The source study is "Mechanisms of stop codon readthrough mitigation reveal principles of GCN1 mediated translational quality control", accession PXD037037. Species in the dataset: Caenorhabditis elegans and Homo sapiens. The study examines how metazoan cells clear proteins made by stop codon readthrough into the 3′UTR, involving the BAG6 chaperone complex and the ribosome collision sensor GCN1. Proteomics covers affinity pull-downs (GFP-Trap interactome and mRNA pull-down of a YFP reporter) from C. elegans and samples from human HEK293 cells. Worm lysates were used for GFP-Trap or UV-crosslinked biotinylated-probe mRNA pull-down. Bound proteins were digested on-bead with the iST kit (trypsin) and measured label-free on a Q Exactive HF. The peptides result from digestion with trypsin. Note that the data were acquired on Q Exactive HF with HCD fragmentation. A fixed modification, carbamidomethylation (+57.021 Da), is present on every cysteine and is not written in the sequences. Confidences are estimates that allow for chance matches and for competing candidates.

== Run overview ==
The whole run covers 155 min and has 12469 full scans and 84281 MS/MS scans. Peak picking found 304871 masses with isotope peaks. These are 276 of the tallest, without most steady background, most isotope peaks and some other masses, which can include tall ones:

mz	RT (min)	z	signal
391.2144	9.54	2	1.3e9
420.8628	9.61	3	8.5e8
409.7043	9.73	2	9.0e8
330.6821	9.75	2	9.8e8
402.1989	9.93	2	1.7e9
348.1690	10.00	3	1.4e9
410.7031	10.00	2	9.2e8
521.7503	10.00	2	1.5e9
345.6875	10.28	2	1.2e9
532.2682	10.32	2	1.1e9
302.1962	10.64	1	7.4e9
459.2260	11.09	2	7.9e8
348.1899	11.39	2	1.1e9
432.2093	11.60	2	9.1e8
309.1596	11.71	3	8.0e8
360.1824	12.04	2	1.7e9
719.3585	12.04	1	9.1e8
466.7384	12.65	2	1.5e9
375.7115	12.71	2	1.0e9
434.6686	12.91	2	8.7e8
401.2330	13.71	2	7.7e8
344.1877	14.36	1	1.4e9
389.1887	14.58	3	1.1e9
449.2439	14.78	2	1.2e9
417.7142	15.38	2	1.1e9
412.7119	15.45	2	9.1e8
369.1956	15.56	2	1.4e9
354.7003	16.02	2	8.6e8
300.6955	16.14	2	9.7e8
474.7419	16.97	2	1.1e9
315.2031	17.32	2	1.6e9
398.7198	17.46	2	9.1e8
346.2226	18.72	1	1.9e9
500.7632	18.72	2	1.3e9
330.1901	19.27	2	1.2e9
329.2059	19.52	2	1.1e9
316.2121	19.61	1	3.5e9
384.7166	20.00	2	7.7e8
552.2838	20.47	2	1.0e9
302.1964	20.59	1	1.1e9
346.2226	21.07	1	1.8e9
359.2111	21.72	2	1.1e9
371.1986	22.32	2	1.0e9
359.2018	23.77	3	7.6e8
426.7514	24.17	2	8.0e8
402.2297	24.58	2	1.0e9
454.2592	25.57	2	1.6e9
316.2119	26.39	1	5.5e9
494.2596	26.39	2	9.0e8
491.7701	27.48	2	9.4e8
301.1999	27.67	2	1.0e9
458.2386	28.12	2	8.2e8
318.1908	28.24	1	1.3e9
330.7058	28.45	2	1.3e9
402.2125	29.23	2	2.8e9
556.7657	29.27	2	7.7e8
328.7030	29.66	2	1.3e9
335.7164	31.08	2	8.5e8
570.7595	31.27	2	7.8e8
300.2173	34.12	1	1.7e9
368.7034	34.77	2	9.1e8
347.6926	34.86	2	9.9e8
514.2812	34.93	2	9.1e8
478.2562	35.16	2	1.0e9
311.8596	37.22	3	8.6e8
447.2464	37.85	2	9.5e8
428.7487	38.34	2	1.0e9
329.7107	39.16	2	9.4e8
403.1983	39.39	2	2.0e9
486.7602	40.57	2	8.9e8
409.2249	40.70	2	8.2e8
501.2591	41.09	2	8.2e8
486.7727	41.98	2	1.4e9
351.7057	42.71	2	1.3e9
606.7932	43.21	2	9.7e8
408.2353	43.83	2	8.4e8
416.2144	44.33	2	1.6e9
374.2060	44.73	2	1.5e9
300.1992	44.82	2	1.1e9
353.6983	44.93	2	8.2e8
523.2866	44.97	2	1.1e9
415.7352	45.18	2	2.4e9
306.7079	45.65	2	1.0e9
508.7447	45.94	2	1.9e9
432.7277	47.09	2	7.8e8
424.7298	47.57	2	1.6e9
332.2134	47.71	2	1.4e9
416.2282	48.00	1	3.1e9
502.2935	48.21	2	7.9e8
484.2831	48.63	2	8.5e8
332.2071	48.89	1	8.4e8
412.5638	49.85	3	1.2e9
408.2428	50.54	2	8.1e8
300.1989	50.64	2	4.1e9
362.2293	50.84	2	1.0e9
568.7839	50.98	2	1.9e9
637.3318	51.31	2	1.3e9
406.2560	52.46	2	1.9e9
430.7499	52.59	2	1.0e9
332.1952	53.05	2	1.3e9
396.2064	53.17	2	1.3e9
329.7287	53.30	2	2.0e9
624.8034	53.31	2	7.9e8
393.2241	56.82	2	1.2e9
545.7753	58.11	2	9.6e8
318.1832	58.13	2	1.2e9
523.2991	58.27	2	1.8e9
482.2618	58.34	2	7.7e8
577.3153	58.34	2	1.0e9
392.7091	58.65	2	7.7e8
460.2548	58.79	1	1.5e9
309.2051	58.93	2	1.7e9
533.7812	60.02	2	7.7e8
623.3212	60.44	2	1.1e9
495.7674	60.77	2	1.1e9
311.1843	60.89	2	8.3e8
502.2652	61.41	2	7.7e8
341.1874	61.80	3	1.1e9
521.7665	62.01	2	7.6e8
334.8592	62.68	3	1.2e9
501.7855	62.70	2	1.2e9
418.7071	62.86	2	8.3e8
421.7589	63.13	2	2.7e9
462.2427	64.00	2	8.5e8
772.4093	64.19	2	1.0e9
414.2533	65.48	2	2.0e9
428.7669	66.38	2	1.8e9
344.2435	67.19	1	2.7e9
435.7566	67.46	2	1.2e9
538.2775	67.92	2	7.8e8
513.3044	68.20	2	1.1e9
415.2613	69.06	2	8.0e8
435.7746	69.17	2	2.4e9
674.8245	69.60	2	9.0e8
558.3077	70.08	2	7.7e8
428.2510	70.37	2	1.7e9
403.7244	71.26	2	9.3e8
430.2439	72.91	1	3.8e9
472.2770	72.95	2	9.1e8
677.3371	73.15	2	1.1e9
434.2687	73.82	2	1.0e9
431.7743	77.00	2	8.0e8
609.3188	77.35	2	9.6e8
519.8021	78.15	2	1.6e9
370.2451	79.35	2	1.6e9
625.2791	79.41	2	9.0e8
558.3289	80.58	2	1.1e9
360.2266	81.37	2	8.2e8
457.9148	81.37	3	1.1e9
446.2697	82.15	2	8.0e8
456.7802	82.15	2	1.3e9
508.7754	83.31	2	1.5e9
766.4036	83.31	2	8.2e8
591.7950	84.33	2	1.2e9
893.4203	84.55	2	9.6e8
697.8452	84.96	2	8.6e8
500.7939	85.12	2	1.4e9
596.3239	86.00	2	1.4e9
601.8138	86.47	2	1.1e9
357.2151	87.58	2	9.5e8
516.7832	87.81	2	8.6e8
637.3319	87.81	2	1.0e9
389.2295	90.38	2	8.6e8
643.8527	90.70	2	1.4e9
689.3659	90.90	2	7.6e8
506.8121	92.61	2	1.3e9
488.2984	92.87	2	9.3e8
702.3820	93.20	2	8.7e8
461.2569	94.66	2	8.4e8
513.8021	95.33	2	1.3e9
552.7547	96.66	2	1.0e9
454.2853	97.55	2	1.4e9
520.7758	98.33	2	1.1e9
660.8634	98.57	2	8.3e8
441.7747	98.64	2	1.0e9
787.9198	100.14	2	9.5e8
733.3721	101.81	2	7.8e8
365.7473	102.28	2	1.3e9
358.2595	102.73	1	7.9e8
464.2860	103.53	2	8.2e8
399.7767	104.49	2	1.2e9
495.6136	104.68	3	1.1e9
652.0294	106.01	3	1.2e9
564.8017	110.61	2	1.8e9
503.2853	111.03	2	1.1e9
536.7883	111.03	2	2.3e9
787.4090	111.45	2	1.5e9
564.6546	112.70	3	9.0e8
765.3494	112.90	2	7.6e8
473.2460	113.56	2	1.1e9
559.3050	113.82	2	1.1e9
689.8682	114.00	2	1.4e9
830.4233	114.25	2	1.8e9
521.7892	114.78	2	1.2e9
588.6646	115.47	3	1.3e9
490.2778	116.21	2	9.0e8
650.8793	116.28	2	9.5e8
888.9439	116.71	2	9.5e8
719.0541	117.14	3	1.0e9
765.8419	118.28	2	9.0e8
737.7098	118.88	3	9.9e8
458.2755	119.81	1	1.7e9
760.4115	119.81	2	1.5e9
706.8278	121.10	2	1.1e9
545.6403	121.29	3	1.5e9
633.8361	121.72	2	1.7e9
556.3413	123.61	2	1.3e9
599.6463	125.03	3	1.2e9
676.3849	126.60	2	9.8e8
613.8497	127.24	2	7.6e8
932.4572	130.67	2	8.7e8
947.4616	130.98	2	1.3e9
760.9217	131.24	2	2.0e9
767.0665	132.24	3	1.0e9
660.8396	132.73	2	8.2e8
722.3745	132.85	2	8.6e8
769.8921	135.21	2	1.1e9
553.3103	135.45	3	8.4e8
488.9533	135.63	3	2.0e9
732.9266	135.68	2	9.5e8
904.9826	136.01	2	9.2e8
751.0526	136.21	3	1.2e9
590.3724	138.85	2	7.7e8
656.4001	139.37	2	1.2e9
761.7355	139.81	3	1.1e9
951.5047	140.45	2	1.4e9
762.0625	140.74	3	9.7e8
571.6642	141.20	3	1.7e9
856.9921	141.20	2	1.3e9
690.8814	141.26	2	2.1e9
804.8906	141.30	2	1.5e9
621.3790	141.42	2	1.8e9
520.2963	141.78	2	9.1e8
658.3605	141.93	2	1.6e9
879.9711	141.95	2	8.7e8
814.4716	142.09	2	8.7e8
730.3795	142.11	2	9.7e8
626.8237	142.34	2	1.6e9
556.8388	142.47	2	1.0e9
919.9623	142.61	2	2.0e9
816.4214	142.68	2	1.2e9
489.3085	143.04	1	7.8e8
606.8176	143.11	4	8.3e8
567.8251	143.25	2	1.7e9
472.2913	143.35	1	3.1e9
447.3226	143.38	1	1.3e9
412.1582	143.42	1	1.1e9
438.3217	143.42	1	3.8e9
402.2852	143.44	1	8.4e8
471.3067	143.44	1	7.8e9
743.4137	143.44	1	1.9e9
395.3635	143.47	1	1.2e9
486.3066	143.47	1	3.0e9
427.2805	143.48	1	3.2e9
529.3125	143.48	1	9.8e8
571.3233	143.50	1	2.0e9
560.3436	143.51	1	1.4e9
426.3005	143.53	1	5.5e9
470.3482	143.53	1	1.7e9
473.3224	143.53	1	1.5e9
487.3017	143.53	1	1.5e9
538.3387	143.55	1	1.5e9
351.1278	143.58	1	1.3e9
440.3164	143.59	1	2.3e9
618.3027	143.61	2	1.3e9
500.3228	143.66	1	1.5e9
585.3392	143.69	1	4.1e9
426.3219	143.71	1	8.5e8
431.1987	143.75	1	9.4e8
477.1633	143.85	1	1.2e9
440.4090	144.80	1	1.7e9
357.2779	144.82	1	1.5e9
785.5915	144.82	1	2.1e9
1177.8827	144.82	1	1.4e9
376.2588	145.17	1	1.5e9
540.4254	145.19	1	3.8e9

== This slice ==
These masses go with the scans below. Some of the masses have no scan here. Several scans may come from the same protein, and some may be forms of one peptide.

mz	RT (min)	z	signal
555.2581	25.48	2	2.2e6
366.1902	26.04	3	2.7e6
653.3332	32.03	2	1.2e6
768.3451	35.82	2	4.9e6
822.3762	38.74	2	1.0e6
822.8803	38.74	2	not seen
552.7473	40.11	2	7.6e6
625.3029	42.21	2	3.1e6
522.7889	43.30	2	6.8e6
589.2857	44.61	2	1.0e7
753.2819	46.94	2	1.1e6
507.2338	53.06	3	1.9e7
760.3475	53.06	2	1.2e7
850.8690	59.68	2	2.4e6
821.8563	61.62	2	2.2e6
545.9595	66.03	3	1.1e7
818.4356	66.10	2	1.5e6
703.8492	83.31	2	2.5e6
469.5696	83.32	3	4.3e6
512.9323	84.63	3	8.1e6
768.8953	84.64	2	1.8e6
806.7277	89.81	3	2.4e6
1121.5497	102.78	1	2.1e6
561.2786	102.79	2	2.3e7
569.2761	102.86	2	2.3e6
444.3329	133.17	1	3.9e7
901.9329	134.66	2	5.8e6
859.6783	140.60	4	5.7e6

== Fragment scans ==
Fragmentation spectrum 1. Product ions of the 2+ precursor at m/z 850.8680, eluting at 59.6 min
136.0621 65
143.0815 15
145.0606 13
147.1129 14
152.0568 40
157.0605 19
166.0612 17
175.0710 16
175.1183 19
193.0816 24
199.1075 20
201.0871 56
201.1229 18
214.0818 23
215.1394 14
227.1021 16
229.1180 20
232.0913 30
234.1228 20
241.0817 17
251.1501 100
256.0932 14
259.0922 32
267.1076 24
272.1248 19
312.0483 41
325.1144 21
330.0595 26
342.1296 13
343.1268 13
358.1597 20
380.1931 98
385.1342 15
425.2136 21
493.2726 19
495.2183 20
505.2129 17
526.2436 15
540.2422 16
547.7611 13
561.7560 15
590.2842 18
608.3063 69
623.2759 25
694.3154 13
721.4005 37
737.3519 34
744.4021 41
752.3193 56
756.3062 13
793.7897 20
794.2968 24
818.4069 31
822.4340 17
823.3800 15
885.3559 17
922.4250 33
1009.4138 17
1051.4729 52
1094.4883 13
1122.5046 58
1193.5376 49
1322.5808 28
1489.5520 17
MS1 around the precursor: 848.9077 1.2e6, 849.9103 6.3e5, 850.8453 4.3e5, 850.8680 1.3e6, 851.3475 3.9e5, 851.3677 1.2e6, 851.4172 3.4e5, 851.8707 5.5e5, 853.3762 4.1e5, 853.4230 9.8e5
Sequence: IDEAGHEVAEAAEEGSS
Conf.: 99%
Matched peaks: 1122.5046 is b11, 752.3193 is b7, 1051.4729 is b10, 1193.5376 is b12, 922.4250 is b9, 232.0913 is y3-H2O, 1322.5808 is b13, 623.2759 is b6, 193.0816 is y2, 229.1180 is b2, 358.1597 is b3, 272.1248 is internal-AEA, 201.1229 is a2, 175.0710 is y2-H2O, 561.7560 is b11++

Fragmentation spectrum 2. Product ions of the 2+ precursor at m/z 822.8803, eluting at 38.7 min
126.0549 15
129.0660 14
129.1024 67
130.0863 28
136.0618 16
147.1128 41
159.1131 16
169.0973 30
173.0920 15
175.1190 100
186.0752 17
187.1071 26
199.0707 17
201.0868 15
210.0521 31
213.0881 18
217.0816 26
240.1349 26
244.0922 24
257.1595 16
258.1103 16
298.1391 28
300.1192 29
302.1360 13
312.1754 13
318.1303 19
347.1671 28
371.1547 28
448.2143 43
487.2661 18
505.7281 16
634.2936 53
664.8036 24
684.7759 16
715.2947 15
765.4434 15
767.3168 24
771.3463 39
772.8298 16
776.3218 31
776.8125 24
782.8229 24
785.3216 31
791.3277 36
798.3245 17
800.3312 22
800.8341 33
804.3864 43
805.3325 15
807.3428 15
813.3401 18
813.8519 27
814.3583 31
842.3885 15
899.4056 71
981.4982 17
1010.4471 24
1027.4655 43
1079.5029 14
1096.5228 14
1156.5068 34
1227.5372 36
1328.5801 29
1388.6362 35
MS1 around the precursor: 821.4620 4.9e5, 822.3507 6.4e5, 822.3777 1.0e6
Sequence: VSETAEQGAHWTGDR selected as M+1
Conf.: 99%
Matched peaks: 175.1190 is y1, 899.4056 is y8, 634.2936 is y5, 448.2143 is y4, 1027.4655 is y9, 771.3463 is y6, 1227.5372 is y11, 1156.5068 is y10, 814.3583 is precursor-NH3++ isotope, 785.3216 is b8-NH3, 169.0973 is b2-H2O, 1328.5801 is y12, 300.1192 is internal-SET-H2O, 298.1391 is b3-H2O, 347.1671 is y3, 813.8519 is precursor-NH3++, 187.1071 is b2, 217.0816 is internal-SE, 1010.4471 is b10, 664.8036 is y12++, 318.1303 is internal-SET, 199.0707 is internal-SE-H2O, 159.1131 is a2, 772.8298 is y14++, 505.7281 is b10++, 842.3885 is y7, 201.0868 is internal-AE, 173.0920 is internal-TA, 129.0660 is internal-GA, 302.1360 is internal-ETA

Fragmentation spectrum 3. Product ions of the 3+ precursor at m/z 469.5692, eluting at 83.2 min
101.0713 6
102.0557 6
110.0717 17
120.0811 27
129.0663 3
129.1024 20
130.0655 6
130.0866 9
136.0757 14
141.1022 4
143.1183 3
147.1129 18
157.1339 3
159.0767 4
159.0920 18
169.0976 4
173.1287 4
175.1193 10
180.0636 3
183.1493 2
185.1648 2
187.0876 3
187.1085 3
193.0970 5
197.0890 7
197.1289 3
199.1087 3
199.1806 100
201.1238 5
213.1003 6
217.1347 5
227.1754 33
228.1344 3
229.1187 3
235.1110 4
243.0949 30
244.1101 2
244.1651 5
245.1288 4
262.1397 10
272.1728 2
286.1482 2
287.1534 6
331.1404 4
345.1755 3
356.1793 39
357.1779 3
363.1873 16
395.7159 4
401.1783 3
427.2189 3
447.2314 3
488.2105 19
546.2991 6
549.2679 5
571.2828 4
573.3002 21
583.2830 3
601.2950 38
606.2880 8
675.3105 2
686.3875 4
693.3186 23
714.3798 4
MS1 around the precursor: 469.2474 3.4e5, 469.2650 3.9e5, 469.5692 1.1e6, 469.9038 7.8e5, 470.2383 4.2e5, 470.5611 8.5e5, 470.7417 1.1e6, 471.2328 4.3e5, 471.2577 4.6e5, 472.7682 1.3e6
Sequence: ERDSLISGWTDK
Conf.: 99%
Matched peaks: 601.2950 is b5, 693.3186 is y6, 573.3002 is a5, 129.1024 is y1-H2O, 488.2105 is b4, 147.1129 is y1, 159.0920 is imm. W, 363.1873 is y3, 262.1397 is y2, 130.0866 is y1-NH3, 606.2880 is y5, 102.0557 is a1, 549.2679 is y4, 686.3875 is a6, 714.3798 is b6, 331.1404 is internal-SGW, 583.2830 is b5-H2O, 401.1783 is b3, 345.1755 is y3-H2O, 286.1482 is b2, 675.3105 is y6-H2O

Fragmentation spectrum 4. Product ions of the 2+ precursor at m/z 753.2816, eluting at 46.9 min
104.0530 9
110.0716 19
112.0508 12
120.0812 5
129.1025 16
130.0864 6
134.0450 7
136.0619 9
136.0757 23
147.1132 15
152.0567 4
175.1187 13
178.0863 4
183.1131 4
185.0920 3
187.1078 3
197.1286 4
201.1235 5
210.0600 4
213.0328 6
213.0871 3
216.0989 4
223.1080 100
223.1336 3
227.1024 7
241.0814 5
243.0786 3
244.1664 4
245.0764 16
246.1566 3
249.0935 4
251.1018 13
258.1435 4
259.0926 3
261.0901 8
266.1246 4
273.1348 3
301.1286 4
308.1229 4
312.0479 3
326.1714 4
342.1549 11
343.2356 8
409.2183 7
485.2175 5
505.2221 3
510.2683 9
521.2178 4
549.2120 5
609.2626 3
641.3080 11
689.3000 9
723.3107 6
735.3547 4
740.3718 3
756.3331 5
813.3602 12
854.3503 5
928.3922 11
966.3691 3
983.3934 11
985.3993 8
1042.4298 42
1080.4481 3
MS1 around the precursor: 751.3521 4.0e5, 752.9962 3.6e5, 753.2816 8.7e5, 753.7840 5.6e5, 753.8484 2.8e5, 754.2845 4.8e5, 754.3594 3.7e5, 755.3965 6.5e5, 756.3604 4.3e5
Sequence: HQVDENMEMEED
Conf.: 99%
Matched peaks: 110.0716 is imm. H, 245.0764 is y2-H2O, 983.3934 is b8, 104.0530 is imm. M, 134.0450 is y1, 723.3107 is b6, 854.3503 is b7, 549.2120 is b9-NH3++, 266.1246 is b2, 966.3691 is b8-NH3, 609.2626 is b5

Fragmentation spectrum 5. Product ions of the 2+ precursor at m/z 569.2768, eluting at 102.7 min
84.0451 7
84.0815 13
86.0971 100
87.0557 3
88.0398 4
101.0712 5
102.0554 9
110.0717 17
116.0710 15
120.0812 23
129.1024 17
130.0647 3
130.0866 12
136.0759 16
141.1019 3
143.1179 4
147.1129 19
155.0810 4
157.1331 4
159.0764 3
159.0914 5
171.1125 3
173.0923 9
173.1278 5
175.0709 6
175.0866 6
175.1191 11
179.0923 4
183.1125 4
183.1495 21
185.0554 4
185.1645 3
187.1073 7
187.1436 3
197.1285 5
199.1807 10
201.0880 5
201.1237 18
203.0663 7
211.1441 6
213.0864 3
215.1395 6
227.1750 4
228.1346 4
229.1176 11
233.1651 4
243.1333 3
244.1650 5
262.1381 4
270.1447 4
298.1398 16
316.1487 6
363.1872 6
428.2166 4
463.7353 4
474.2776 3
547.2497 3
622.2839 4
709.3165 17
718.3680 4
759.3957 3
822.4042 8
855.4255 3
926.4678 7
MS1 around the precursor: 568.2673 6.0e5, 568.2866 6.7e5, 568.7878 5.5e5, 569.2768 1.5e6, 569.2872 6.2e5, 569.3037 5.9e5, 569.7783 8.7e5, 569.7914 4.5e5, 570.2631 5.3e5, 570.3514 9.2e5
Compared with scan 3, the neutral mass is about 269.15 Da lighter. Shared peaks include scan 3's y1, y2 and y3.
Sequence: DSLISGW(+15.99)TDK
Conf.: 75%
Matched peaks: 86.0971 is imm. L/I, 147.1129 is y1, 709.3165 is y6, 129.1024 is y1-H2O, 298.1398 is b3-H2O, 84.0815 is imm. K-NH3, 130.0866 is y1-NH3, 822.4042 is y7, 203.0663 is b2, 363.1872 is y3, 316.1487 is b3, 175.0709 is a2, 159.0914 is imm. W, 622.2839 is y5, 262.1381 is y2, 185.0554 is b2-H2O, 88.0398 is a1, 547.2497 is y4-H2O

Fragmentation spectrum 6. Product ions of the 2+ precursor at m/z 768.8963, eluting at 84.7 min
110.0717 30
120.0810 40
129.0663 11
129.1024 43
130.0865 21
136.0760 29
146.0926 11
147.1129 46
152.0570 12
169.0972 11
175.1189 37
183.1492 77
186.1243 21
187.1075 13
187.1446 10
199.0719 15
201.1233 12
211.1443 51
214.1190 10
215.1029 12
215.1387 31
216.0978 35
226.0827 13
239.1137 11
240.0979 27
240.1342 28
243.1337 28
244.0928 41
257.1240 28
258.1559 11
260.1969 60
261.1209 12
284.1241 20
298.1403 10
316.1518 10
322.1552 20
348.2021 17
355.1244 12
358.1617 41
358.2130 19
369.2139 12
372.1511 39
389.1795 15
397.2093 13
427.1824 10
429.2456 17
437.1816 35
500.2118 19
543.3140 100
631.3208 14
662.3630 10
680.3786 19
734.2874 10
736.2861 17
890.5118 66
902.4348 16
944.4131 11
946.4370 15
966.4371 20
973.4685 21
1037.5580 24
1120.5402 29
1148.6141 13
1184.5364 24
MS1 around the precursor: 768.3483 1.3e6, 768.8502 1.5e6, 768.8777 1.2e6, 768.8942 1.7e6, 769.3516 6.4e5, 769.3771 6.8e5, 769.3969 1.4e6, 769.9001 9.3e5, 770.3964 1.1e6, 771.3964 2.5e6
Sequence: NEQQFPLHPADLK
Conf.: 99%
Matched peaks: 543.3140 is y5, 890.5118 is y8, 260.1969 is y2, 147.1129 is y1, 129.1024 is y1-H2O, 244.0928 is b2, 120.0810 is imm. F, 372.1511 is b3, 216.0978 is a2, 110.0717 is imm. H, 130.0865 is y1-NH3, 284.1241 is internal-PAD, 358.2130 is internal-FPL, 680.3786 is y6, 500.2118 is b4, 348.2021 is internal-PLH, 631.3208 is internal-PLHPAD, 226.0827 is b2-H2O, 1148.6141 is y10-NH3, 397.2093 is internal-PADL, 355.1244 is b3-NH3, 662.3630 is y6-H2O

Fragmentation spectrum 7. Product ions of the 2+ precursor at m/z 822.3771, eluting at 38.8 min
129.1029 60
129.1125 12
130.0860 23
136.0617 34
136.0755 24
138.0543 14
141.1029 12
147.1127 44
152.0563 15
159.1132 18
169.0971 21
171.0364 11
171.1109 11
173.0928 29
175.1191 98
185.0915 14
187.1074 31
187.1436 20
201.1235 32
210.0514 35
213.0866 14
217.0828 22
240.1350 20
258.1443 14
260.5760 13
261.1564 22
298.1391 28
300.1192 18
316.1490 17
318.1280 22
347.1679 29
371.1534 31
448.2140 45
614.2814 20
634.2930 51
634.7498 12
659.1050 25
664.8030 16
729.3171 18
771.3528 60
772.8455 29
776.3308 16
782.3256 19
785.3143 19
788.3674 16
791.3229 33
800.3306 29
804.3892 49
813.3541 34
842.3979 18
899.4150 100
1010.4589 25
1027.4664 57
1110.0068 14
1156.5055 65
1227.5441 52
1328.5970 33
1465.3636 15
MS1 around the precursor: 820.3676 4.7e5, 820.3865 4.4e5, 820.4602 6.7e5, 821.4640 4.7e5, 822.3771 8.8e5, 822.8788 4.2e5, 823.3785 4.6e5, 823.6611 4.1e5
Sequence: VSETAEQGAHWTGDR
Conf.: 99%
Matched peaks: 899.4150 is y8, 175.1191 is y1, 1156.5055 is y10, 771.3528 is y6, 1027.4664 is y9, 1227.5441 is y11, 634.2930 is y5, 448.2140 is y4, 813.3541 is precursor-H2O++, 1328.5970 is y12, 187.1074 is b2, 347.1679 is y3, 772.8455 is y14++, 173.0928 is internal-TA, 298.1391 is b3-H2O, 1010.4589 is b10, 217.0828 is internal-SE, 318.1280 is internal-SET, 169.0971 is b2-H2O, 614.2814 is y11++, 300.1192 is internal-SET-H2O, 159.1132 is a2, 842.3979 is y7, 729.3171 is y13++, 316.1490 is b3, 664.8030 is y12++, 129.1125 is imm. R

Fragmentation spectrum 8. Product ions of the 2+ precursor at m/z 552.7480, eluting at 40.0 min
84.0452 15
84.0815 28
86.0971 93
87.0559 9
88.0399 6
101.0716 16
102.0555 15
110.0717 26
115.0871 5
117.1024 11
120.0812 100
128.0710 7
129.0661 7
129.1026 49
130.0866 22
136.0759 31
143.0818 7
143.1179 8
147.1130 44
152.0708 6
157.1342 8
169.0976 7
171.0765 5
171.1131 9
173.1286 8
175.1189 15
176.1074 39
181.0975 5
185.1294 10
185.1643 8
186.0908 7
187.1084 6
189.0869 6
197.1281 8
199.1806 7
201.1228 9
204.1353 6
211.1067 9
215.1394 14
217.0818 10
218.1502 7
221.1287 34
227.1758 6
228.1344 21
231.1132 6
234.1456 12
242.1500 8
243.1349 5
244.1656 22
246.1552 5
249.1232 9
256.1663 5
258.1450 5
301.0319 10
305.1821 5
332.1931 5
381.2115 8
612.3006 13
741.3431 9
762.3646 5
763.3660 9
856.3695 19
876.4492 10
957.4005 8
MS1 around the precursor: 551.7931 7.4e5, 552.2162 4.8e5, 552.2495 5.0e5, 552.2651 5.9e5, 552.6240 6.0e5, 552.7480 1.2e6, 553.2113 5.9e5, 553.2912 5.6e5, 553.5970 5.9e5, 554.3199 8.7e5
Sequence: FTDEGSSFSK
Conf.: 99%
Matched peaks: 120.0812 is imm. F, 129.1026 is y1-H2O, 147.1130 is y1, 221.1287 is a2, 84.0815 is imm. K-NH3, 130.0866 is y1-NH3, 856.3695 is y8, 84.0452 is imm. E-H2O, 102.0555 is imm. E, 612.3006 is y6, 234.1456 is y2, 249.1232 is b2, 741.3431 is y7, 381.2115 is y3, 231.1132 is b2-H2O, 88.0399 is imm. D

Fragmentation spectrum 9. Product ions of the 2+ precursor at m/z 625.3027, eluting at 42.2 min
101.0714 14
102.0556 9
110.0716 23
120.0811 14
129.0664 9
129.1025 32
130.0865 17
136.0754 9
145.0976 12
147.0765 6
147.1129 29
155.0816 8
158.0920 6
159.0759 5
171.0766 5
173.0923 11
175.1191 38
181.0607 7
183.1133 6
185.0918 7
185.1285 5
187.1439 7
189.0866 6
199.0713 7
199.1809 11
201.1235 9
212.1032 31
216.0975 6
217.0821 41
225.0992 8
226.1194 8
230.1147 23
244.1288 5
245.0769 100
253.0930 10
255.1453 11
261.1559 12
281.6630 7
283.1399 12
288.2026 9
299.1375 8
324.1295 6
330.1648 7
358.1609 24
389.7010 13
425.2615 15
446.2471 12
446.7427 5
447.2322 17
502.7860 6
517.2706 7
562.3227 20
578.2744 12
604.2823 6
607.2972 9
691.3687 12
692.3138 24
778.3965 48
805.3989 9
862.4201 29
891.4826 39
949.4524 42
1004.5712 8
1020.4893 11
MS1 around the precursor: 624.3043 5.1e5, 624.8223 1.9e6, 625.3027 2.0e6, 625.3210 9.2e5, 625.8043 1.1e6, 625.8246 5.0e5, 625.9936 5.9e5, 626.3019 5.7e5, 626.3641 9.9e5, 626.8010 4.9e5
Sequence: GATASGLNMGNTR
Conf.: 99%
Matched peaks: 949.4524 is y9, 175.1191 is y1, 212.1032 is b3-H2O, 862.4201 is y8, 692.3138 is y6, 230.1147 is b3, 447.2322 is y4, 101.0714 is a2, 283.1399 is b4-H2O, 578.2744 is y5, 1020.4893 is y10, 129.0664 is b2, 805.3989 is y7, 226.1194 is internal-ATA-H2O, 216.0975 is internal-ASG, 158.0920 is y1-NH3, 244.1288 is internal-ATA
Probable second peptide in the scan: DEILSEHHIR, 2+, precursor 624.82. Ions: 245.0769 is b2, 288.2026 is y2, 358.1609 is b3, 425.2615 is y3, 562.3227 is y4, 691.3687 is y5, 778.3965 is y6, 891.4826 is y7, 1004.5712 is y8

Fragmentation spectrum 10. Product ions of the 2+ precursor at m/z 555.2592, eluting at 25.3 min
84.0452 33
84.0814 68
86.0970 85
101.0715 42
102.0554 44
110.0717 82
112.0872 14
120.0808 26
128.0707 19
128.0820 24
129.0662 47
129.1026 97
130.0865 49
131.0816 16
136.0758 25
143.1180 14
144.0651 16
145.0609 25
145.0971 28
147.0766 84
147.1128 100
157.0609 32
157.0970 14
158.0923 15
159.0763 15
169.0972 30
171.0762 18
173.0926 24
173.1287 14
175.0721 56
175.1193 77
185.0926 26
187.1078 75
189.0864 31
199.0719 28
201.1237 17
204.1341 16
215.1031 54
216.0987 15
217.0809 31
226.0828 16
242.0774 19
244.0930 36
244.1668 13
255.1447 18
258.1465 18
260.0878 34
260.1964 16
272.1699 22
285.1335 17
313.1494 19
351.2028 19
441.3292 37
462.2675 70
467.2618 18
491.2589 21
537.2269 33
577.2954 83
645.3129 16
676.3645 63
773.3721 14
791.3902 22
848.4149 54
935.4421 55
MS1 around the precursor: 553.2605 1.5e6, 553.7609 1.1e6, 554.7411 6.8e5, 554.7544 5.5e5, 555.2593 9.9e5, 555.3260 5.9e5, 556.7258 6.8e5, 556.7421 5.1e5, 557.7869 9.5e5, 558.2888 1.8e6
Sequence: SSSGDVDSSIR
Conf.: 99%
Matched peaks: 86.0970 is imm. L/I, 147.0766 is a2, 577.2954 is y5, 175.1193 is y1, 462.2675 is y4, 676.3645 is y6, 175.0721 is b2, 935.4421 is y9, 848.4149 is y8, 244.0930 is b3-H2O, 260.0878 is internal-SGD, 157.0609 is b2-H2O, 791.3902 is y7, 242.0774 is internal-SGD-H2O, 158.0923 is y1-NH3, 112.0872 is imm. R-NH3

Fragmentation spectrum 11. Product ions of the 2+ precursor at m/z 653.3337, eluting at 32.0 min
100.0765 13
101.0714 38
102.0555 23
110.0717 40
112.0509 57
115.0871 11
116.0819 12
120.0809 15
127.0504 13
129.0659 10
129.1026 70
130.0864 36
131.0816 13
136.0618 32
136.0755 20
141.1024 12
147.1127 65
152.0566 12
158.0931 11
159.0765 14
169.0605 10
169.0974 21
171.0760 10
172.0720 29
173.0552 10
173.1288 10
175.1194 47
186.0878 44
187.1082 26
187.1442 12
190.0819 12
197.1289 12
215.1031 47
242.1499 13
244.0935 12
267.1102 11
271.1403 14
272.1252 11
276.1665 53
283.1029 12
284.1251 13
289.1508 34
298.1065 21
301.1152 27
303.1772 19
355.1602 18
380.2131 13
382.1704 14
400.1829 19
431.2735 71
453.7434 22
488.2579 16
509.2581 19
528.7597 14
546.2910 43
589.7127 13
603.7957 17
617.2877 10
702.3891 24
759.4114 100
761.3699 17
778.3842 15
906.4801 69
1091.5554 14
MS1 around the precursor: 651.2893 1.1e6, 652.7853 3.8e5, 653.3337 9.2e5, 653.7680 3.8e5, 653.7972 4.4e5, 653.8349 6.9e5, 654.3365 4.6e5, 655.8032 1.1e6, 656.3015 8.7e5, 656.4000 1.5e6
Sequence: VDGQFGGVDQRK
Conf.: 99%
Matched peaks: 759.4114 is y7, 431.2735 is y3, 129.1026 is y1-H2O, 906.4801 is y8, 147.1127 is y1, 215.1031 is b2, 101.0714 is imm. Q, 130.0864 is y1-NH3, 301.1152 is internal-DGQ, 187.1082 is a2, 702.3891 is y6, 453.7434 is y8++, 509.2581 is y9-NH3++, 400.1829 is b4, 603.7957 is y11++, 120.0809 is imm. F, 382.1704 is b4-H2O, 1091.5554 is y10, 380.2131 is y7++, 272.1252 is b3

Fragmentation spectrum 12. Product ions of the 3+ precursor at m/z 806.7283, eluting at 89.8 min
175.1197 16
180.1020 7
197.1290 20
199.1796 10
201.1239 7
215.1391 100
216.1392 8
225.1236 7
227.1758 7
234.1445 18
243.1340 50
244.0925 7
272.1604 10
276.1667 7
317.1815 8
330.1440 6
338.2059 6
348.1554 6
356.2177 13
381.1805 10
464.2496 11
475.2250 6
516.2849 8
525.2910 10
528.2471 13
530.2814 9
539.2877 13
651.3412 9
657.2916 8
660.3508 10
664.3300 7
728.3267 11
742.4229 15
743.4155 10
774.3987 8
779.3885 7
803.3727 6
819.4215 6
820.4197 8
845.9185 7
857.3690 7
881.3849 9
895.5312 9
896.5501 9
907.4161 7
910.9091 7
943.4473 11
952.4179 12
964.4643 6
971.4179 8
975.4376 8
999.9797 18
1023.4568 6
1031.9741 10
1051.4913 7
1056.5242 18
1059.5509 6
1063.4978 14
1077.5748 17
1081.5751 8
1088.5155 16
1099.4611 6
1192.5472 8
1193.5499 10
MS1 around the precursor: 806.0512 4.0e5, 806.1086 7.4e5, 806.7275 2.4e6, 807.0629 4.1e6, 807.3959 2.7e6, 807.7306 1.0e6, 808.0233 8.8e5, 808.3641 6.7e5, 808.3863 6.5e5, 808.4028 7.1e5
Sequence: EILLEERGHLEQNEAEFM(+15.99)SK
Conf.: 99%
Matched peaks: 215.1391 is a2, 243.1340 is b2, 1056.5242 is y18-CH4SO++, 234.1445 is y2, 999.9797 is y17-CH4SO++, 1077.5748 is b9, 1088.5155 is y18++, 528.2471 is y4, 539.2877 is b9++, 356.2177 is b3, 464.2496 is y4-CH4SO, 728.3267 is y6, 381.1805 is y3, 1031.9741 is y17++, 660.3508 is b11++, 199.1796 is internal-IL-CO, 530.2814 is b9-H2O++, 651.3412 is b11-H2O++, 317.1815 is y3-CH4SO, 971.4179 is y8, 975.4376 is y16++, 657.2916 is y5, 907.4161 is y8-CH4SO, 664.3300 is y6-CH4SO, 244.0925 is internal-NE, 910.9091 is y15++, 225.1236 is b2-H2O, 857.3690 is y7, 845.9185 is b14++, 227.1758 is internal-IL, 338.2059 is b3-H2O, 348.1554 is internal-AEF, 1059.5509 is b9-H2O, 1099.4611 is y9, 1023.4568 is y17-NH3++, 330.1440 is internal-AEF-H2O

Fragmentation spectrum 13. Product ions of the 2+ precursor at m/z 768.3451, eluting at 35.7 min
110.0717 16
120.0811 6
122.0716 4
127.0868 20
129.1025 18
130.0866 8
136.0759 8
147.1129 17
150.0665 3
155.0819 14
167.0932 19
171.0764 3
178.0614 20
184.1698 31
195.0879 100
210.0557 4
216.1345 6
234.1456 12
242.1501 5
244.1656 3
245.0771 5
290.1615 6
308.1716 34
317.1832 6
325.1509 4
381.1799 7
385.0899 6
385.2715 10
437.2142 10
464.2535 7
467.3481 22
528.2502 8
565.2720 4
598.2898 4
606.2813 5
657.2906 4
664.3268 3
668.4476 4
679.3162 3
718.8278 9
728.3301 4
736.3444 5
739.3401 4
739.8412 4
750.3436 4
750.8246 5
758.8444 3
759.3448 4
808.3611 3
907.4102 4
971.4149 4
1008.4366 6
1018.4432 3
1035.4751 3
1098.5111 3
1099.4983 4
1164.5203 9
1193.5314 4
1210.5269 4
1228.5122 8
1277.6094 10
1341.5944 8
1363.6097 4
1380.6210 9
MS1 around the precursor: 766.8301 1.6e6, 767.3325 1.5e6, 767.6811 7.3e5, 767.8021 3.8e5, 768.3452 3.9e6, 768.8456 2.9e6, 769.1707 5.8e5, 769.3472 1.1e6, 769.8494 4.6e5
Relative to scan 12, this peptide measures about 882.49 Da lighter. The peaks in common include scan 12's y2, y3, y4, y5, y6 and y8. Shifted by that mass: scan 12's b9 to 195.0879 (b2 here).
Sequence: GHLEQNEAEFM(+15.99)SK
Conf.: 99%
Matched peaks: 195.0879 is b2, 308.1716 is b3, 167.0932 is a2, 129.1025 is y1-H2O, 147.1129 is y1, 110.0717 is imm. H, 234.1456 is y2, 1277.6094 is y11-CH4SO, 437.2142 is b4, 1164.5203 is y10-CH4SO, 1228.5122 is y10, 528.2502 is y4, 130.0866 is y1-NH3, 1341.5944 is y11, 464.2535 is y4-CH4SO, 381.1799 is y3, 120.0811 is imm. F, 1008.4366 is b9, 216.1345 is y2-H2O, 290.1615 is b3-H2O, 317.1832 is y3-CH4SO, 736.3444 is precursor-CH4SO++, 759.3448 is precursor-H2O++, 907.4102 is y8-CH4SO, 728.3301 is y6, 565.2720 is b5, 657.2906 is y5, 739.8412 is y12++, 971.4149 is y8, 808.3611 is b7, 664.3268 is y6-CH4SO, 679.3162 is b6, 1035.4751 is y9-CH4SO

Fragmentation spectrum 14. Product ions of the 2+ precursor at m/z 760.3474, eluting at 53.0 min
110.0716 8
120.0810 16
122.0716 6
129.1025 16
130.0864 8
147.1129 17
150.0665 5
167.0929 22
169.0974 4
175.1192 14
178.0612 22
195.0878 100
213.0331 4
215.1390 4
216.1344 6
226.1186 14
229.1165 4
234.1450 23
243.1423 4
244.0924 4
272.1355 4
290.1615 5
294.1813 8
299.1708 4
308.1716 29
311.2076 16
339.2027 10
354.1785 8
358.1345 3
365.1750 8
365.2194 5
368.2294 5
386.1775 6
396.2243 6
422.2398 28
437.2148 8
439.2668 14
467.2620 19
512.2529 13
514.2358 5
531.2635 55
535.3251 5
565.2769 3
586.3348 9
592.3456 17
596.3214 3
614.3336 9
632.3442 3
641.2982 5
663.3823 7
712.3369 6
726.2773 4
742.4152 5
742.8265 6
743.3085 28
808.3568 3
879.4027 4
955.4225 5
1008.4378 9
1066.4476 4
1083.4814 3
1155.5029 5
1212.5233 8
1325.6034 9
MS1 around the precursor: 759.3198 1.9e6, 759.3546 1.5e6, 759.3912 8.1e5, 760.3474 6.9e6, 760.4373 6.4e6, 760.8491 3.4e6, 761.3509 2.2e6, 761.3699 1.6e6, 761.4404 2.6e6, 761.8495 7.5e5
Relative to scan 13, the neutral mass is about 16.00 Da lighter. Recurring here: that scan's b2, b3, b4, b5, b7, b9, y1 and y2. Moved by the same mass: scan 13's y4 to 512.2529, y5 to 641.2982, y6 to 712.3369, y8 to 955.4225, y10 to 1212.5233.
Sequence: GHLEQNEAEFMSK
Conf.: 99%
Matched peaks: 195.0878 is b2, 308.1716 is b3, 234.1450 is y2, 167.0929 is a2, 147.1129 is y1, 129.1025 is y1-H2O, 120.0810 is imm. F, 512.2529 is y4, 1325.6034 is y11, 1008.4378 is b9, 110.0716 is imm. H, 1212.5233 is y10, 437.2148 is b4, 130.0864 is y1-NH3, 216.1344 is y2-H2O, 712.3369 is y6, 290.1615 is b3-H2O, 641.2982 is y5, 955.4225 is y8, 1155.5029 is b10, 244.0924 is internal-NE, 879.4027 is b8, 1066.4476 is y9-NH3, 1083.4814 is y9, 808.3568 is b7, 565.2769 is b5

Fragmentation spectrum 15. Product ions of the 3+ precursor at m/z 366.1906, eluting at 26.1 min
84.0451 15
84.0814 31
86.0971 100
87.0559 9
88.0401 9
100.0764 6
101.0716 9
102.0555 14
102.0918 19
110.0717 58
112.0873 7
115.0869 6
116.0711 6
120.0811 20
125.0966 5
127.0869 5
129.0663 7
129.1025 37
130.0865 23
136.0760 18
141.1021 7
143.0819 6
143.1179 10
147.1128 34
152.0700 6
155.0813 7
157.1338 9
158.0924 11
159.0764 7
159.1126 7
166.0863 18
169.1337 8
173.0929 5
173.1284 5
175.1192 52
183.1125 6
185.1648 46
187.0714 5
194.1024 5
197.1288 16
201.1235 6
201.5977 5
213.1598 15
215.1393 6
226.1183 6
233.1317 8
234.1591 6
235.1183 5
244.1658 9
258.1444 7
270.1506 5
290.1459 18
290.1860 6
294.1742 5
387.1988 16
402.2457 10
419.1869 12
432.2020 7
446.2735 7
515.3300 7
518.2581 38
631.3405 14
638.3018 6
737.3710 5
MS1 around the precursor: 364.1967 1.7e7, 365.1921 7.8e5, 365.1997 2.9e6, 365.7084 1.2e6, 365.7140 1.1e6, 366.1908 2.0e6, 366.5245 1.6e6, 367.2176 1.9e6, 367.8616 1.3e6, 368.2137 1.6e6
Sequence: VM(+15.99)IVNHPDR
Conf.: 95%
Matched peaks: 86.0971 is imm. L/I, 110.0717 is imm. H, 175.1192 is y1, 290.1459 is y2, 387.1988 is y3, 158.0924 is y1-NH3, 88.0401 is imm. D, 87.0559 is imm. N, 112.0873 is imm. R-NH3, 638.3018 is y5, 183.1125 is b2-CH4SO, 194.1024 is y3++, 737.3710 is y6

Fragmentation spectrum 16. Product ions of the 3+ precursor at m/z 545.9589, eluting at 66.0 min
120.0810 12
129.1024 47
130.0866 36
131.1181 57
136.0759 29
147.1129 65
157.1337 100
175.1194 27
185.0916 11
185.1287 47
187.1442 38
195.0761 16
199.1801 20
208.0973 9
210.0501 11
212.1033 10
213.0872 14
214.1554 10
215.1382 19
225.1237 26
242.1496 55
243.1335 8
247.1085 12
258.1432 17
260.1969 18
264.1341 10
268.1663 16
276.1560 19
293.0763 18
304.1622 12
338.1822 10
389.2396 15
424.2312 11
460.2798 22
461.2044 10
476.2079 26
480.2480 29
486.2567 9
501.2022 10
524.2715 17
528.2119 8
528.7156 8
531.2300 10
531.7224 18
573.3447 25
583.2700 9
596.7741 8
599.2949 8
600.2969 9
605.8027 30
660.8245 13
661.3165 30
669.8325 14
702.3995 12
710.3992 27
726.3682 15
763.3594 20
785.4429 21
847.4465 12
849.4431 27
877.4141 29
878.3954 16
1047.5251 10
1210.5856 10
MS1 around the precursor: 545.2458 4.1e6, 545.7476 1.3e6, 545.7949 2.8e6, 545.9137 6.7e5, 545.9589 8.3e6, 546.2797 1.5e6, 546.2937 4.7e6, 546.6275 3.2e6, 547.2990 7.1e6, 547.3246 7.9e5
Sequence: ALIQYAEHHANQLK
Conf.: 99%
Matched peaks: 157.1337 is a2, 147.1129 is y1, 185.1287 is b2, 129.1024 is y1-H2O, 130.0866 is y1-NH3, 605.8027 is y10++, 661.3165 is y11-NH3++, 136.0759 is imm. Y, 710.3992 is y6, 260.1969 is y2, 524.2715 is y9++, 726.3682 is y12++, 669.8325 is y11++, 660.8245 is y11-H2O++, 847.4465 is y7, 424.2312 is y7++, 1047.5251 is y9
Probable second peptide in the scan: LQM(+15.99)ELAIEK, 2+, precursor 545.80. Ions: 242.1496 is b2, 276.1560 is y2, 389.2396 is y3, 460.2798 is y4, 702.3995 is y6, 849.4431 is y7

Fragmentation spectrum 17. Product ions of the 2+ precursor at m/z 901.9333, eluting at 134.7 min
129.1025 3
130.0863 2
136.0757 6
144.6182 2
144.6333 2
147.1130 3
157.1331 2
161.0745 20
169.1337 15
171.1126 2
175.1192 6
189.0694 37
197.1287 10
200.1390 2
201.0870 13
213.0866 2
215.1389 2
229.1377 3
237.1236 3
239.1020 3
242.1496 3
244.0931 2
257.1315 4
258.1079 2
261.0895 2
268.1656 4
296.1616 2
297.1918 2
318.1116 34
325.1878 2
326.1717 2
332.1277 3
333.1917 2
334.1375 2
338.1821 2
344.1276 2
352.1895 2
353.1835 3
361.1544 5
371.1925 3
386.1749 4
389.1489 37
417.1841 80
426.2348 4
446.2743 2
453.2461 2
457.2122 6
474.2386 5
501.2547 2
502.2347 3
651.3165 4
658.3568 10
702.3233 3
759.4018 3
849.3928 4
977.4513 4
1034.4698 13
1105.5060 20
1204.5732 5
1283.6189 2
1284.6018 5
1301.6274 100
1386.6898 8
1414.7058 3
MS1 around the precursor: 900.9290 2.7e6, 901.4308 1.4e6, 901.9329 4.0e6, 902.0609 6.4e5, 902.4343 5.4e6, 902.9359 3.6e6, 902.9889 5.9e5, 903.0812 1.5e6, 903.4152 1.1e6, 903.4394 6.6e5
Sequence: GMEAIPVAGGAFSNYYR
Conf.: 99%
Matched peaks: 1301.6274 is y12, 189.0694 is b2, 389.1489 is b4, 318.1116 is b3, 161.0745 is a2, 1105.5060 is y10, 169.1337 is internal-PV-CO, 1034.4698 is y9, 201.0870 is internal-EA, 197.1287 is internal-PV, 175.1192 is y1, 136.0757 is imm. Y, 1204.5732 is y11, 1284.6018 is b14-H2O, 474.2386 is a5, 361.1544 is a4, 651.3165 is y12++, 268.1656 is internal-PVA, 977.4513 is y8, 849.3928 is y6, 1414.7058 is y13, 332.1277 is internal-MEA, 702.3233 is y5, 502.2347 is b5, 261.0895 is internal-ME, 1283.6189 is y12-H2O, 453.2461 is internal-PVAGGA, 325.1878 is internal-PVAG, 338.1821 is y2, 171.1126 is internal-VA

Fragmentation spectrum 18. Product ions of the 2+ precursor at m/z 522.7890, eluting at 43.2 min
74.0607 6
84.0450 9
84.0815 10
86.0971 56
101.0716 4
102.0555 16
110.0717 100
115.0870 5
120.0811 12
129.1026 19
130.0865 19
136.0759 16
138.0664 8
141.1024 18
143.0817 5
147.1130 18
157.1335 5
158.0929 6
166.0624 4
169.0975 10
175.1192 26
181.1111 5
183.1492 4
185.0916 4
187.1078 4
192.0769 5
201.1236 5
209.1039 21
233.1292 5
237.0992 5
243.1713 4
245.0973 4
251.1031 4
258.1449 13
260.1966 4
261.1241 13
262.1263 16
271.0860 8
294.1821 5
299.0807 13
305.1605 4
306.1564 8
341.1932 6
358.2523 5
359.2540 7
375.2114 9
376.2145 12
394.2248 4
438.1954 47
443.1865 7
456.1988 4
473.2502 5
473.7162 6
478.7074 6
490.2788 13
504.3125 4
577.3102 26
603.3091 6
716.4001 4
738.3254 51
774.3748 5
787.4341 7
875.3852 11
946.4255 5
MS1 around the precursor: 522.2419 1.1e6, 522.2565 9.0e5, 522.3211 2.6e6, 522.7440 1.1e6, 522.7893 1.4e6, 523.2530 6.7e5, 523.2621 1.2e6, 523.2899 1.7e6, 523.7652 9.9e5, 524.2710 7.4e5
Sequence: SGIALEAQQK
Conf.: 90%
Matched peaks: 86.0971 is imm. L/I, 130.0865 is y1-NH3, 129.1026 is y1-H2O, 147.1130 is y1, 102.0555 is imm. E, 258.1449 is b3, 84.0815 is imm. K-NH3, 84.0450 is imm. E-H2O, 787.4341 is y7, 603.3091 is y5, 394.2248 is y7++, 101.0716 is imm. Q, 716.4001 is y6

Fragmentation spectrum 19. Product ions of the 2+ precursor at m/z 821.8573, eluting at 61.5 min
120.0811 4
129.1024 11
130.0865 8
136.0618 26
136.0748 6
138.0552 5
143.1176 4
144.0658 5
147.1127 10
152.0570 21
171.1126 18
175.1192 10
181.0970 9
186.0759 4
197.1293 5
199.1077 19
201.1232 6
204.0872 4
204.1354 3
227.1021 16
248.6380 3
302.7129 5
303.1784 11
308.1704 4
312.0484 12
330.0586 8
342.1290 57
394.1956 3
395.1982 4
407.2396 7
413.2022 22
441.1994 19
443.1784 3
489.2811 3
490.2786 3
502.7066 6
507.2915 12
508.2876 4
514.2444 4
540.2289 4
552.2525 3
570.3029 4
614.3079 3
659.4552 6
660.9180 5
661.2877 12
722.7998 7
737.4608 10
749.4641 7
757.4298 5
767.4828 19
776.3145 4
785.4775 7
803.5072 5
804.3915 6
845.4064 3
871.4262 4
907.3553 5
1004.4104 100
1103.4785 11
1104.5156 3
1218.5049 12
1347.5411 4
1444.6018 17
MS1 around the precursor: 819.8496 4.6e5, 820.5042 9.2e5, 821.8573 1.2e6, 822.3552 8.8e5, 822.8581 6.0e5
Sequence: PTPEDVPMDENDAGR
Conf.: 99%
Matched peaks: 1004.4104 is y9, 342.1290 is internal-PED, 441.1994 is internal-PEDV, 199.1077 is b2, 171.1126 is a2, 1444.6018 is y13, 1218.5049 is y11, 661.2877 is y6, 303.1784 is y3, 1103.4785 is y10, 175.1192 is y1, 181.0970 is b2-H2O, 722.7998 is y13++, 502.7066 is y9++, 907.3553 is y8, 540.2289 is b5, 1347.5411 is y12, 776.3145 is y7, 443.1784 is internal-TPED

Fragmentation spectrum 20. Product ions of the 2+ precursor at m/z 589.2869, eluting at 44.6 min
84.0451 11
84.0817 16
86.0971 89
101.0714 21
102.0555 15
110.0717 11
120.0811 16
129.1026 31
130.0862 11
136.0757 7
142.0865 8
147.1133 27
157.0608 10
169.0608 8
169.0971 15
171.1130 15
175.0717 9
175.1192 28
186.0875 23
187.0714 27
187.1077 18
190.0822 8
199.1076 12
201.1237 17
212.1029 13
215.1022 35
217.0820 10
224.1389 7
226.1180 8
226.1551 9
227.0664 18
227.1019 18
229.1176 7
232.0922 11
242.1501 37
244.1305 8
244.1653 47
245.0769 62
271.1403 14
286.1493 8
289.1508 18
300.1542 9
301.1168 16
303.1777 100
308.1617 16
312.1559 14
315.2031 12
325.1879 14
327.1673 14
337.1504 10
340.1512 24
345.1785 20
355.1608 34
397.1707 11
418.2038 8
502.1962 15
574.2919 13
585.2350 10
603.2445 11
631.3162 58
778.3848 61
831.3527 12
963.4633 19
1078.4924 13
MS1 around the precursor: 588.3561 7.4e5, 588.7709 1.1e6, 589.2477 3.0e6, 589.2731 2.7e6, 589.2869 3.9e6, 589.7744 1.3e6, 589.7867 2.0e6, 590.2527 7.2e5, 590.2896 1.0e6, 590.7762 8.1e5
Compared with scan 11, this peptide measures about 128.09 Da lighter. Shared peaks include that scan's b2. Moved by the same mass: scan 11's y3 to 303.1777 (y2 here), y6 to 574.2919 (y5 here), y7 to 631.3162 (y6 here), y8 to 778.3848 (y7 here), y10 to 963.4633 (y9 here).
Sequence: VDGQFGGVDQR
Conf.: 99%
Matched peaks: 303.1777 is y2, 778.3848 is y7, 631.3162 is y6, 215.1022 is b2, 175.1192 is y1, 101.0714 is imm. Q, 963.4633 is y9, 187.1077 is a2, 301.1168 is internal-DGQ, 120.0811 is imm. F, 1078.4924 is y10, 574.2919 is y5, 84.0451 is imm. Q-NH3, 286.1493 is y2-NH3, 244.1305 is a3, 418.2038 is y3

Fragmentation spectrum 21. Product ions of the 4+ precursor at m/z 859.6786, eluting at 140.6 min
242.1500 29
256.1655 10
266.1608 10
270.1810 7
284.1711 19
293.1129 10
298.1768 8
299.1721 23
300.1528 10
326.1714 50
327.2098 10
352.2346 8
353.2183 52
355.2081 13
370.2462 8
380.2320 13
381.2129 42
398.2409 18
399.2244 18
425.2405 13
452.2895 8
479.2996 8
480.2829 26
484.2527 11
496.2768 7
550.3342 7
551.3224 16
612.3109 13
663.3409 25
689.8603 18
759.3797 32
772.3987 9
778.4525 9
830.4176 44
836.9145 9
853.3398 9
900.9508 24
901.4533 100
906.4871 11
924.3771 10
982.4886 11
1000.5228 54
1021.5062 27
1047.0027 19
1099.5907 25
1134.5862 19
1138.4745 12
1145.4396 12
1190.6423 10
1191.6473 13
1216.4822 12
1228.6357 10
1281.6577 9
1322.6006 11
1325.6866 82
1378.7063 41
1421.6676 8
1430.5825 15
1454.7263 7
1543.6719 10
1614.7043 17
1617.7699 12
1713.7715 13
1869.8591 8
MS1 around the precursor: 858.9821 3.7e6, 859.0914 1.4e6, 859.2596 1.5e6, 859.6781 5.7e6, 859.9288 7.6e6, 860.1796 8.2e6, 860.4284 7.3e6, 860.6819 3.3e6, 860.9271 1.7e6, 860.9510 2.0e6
Sequence: QLGVVAIDVAGSAHGADEQYEPEVVAAFQEAHK
Conf.: 99%
Matched peaks: 901.4533 is y8, 1325.6866 is y12, 1000.5228 is y9, 326.1714 is internal-PEV, 830.4176 is y7, 381.2129 is b4-NH3, 759.3797 is y6, 242.1500 is b2, 480.2829 is b5-NH3, 1099.5907 is y10, 663.3409 is y12++, 900.9508 is b19-H2O++, 299.1721 is b3, 284.1711 is y2, 1047.0027 is b21-H2O++, 398.2409 is b4, 399.2244 is internal-VAID, 551.3224 is b6-NH3, 355.2081 is y3, 380.2320 is b4-H2O, 425.2405 is internal-PEVV, 612.3109 is y5, 484.2527 is y4, 982.4886 is b20-H2O++, 293.1129 is internal-YE, 1228.6357 is y11, 266.1608 is y2-H2O, 256.1655 is internal-GVV, 772.3987 is b17-H2O++, 778.4525 is b8-H2O, 836.9145 is b18-H2O++, 370.2462 is a4, 479.2996 is b5-H2O, 550.3342 is b6-H2O, 270.1810 is internal-LGV, 1454.7263 is y13, 496.2768 is internal-PEVVA

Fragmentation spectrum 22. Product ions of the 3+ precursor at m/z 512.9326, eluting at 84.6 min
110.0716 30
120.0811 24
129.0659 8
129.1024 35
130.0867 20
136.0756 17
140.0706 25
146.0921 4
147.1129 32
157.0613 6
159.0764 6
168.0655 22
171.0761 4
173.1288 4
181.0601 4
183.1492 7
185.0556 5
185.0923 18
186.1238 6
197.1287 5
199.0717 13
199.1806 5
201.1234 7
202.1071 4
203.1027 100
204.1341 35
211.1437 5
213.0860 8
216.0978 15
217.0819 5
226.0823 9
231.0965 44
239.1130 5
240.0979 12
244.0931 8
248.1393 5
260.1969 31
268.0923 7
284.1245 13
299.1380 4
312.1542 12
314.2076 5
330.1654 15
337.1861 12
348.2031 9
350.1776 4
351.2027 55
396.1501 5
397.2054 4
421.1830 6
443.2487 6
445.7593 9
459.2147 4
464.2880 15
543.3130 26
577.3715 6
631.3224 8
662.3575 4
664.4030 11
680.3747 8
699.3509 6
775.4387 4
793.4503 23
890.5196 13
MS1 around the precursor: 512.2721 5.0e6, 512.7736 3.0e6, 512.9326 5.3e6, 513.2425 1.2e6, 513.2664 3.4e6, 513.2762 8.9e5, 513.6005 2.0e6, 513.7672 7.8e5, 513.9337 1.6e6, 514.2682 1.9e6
Same neutral mass as scan 6, in a different charge state and at about the same time. The peaks in common include that scan's b2, y1, y2, y5, y6 and y8.
Sequence: NEQQFPLHPADLK
Conf.: 99%
Matched peaks: 129.1024 is y1-H2O, 147.1129 is y1, 260.1969 is y2, 110.0716 is imm. H, 543.3130 is y5, 120.0811 is imm. F, 793.4503 is y7, 130.0867 is y1-NH3, 216.0978 is a2, 284.1245 is internal-PAD, 890.5196 is y8, 348.2031 is internal-PLH, 226.0823 is b2-H2O, 445.7593 is y8++, 680.3747 is y6, 244.0931 is b2, 631.3224 is internal-PLHPAD, 421.1830 is internal-HPAD, 662.3575 is y6-H2O, 775.4387 is y7-H2O, 397.2054 is internal-PADL
Probable second peptide in the scan: TEESLIFGK, 2+, precursor 512.27. Ions: 204.1341 is y2, 231.0965 is b2, 351.2027 is y3, 464.2880 is y4, 577.3715 is y5, 664.4030 is y6

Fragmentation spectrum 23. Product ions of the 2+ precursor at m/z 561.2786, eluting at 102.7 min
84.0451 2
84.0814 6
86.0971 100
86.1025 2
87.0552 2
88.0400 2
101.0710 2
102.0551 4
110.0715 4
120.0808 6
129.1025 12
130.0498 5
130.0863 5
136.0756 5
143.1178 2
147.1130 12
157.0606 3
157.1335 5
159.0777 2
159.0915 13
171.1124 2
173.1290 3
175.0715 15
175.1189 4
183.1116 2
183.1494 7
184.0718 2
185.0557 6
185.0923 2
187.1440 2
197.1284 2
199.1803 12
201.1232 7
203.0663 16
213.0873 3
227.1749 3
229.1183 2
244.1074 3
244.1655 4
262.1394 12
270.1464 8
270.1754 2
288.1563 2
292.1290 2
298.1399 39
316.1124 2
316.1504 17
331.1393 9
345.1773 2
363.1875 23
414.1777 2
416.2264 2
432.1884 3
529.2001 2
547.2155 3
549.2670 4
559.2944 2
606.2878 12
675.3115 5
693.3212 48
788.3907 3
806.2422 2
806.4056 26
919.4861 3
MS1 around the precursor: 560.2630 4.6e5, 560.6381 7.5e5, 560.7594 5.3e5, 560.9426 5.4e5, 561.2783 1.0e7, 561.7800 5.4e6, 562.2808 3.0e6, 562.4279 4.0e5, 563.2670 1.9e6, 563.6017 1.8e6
Relative to scan 3, this peptide measures about 285.14 Da lighter. Recurring here: that scan's y1, y2, y3, y4, y5 and y6. Moved by the same mass: that scan's b4 to 203.0663 (b2 here), b5 to 316.1504 (b3 here).
Sequence: DSLISGWTDK
Conf.: 99%
Matched peaks: 86.0971 is imm. L/I, 693.3212 is y6, 298.1399 is b3-H2O, 806.4056 is y7, 363.1875 is y3, 316.1504 is b3, 203.0663 is b2, 175.0715 is a2, 159.0915 is imm. W, 147.1130 is y1, 199.1803 is internal-LI-CO, 262.1394 is y2, 606.2878 is y5, 129.1025 is y1-H2O, 331.1393 is internal-SGW, 201.1232 is internal-SL, 185.0557 is b2-H2O, 84.0814 is imm. K-NH3, 130.0863 is y1-NH3, 675.3115 is y6-H2O, 549.2670 is y4, 173.1290 is internal-SL-CO, 227.1749 is internal-LI, 919.4861 is y8, 432.1884 is internal-SGWT, 244.1074 is internal-GW, 788.3907 is y7-H2O, 288.1563 is a3, 88.0400 is a1, 345.1773 is y3-H2O, 183.1116 is internal-SL-H2O

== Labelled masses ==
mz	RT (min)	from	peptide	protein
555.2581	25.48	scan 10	SSSGDVDSSIR	spsp-1
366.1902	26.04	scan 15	VM(+15.99)IVNHPDR	dnj-21
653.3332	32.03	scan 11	VDGQFGGVDQRK	yars-1
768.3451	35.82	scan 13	GHLEQNEAEFM(+15.99)SK	pmt-2
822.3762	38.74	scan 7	VSETAEQGAHWTGDR	dur-1
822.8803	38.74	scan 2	VSETAEQGAHWTGDR selected as M+1	dur-1
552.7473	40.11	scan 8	FTDEGSSFSK	spsp-1
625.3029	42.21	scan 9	GATASGLNMGNTR	cpn-1
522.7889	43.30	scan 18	SGIALEAQQK	cpn-1
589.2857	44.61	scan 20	VDGQFGGVDQR	yars-1
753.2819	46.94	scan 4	HQVDENMEMEED	usp-4
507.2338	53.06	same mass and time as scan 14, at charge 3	GHLEQNEAEFMSK	pmt-2
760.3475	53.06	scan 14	GHLEQNEAEFMSK	pmt-2
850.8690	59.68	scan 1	IDEAGHEVAEAAEEGSS	dur-1
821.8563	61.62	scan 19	PTPEDVPMDENDAGR	usp-4
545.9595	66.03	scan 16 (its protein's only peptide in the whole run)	ALIQYAEHHANQLK	pnn-1 (rests on one peptide)
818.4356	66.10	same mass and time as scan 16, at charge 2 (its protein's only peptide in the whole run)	ALIQYAEHHANQLK	pnn-1 (rests on one peptide)
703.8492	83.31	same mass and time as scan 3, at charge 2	ERDSLISGWTDK	pmt-2
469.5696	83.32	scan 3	ERDSLISGWTDK	pmt-2
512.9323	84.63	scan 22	NEQQFPLHPADLK	yars-1
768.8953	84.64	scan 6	NEQQFPLHPADLK	yars-1
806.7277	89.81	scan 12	EILLEERGHLEQNEAEFM(+15.99)SK	pmt-2
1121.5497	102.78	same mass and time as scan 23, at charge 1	DSLISGWTDK	pmt-2
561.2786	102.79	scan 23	DSLISGWTDK	pmt-2
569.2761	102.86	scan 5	DSLISGW(+15.99)TDK (uncertain)	pmt-2, if the peptide is right
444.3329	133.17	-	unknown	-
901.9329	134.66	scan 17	GMEAIPVAGGAFSNYYR	dnj-21
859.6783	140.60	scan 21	QLGVVAIDVAGSAHGADEQYEPEVVAAFQEAHK	adah-1

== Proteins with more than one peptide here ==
- Scans 1, 2 and 7: 2 peptides of Dauer Up-Regulated (dur-1, H9G2U4). These scans cover residues 332-346 and 376-392 of its 392 residues.
- Scans 3, 12, 13, 14 and 23: 4 peptides of Phosphoethanolamine N-methyltransferase 2 (pmt-2, Q22993). These scans cover residues 380-399 and 404-415 of its 437 residues. Scan 5 may belong here too.
- Scans 4 and 19: 2 peptides of Ubiquitin carboxyl-terminal hydrolase (usp-4, V6CJY2). These scans cover residues 2-16 and 969-980 of its 980 residues.
- Scans 6, 11, 20 and 22: 3 peptides of Tyrosine--tRNA ligase (yars-1, G5ED95). These scans cover residues 190-201 and 671-683 of its 722 residues.
- Scans 8 and 10: 2 peptides of Expressed conserved protein (spsp-1, Q19138). These scans cover residues 256-265 and 270-280 of its 310 residues.
- Scans 9 and 18: 2 peptides of CPN-1 (cpn-1, G5EFB5). These scans cover residues 13-22 and 178-190 of its 192 residues.
- Scans 15 and 17: 2 peptides of Mitochondrial import inner membrane translocase subunit TIM14 (dnj-21, P91454). These scans cover residues 32-48 and 82-90 of its 112 residues.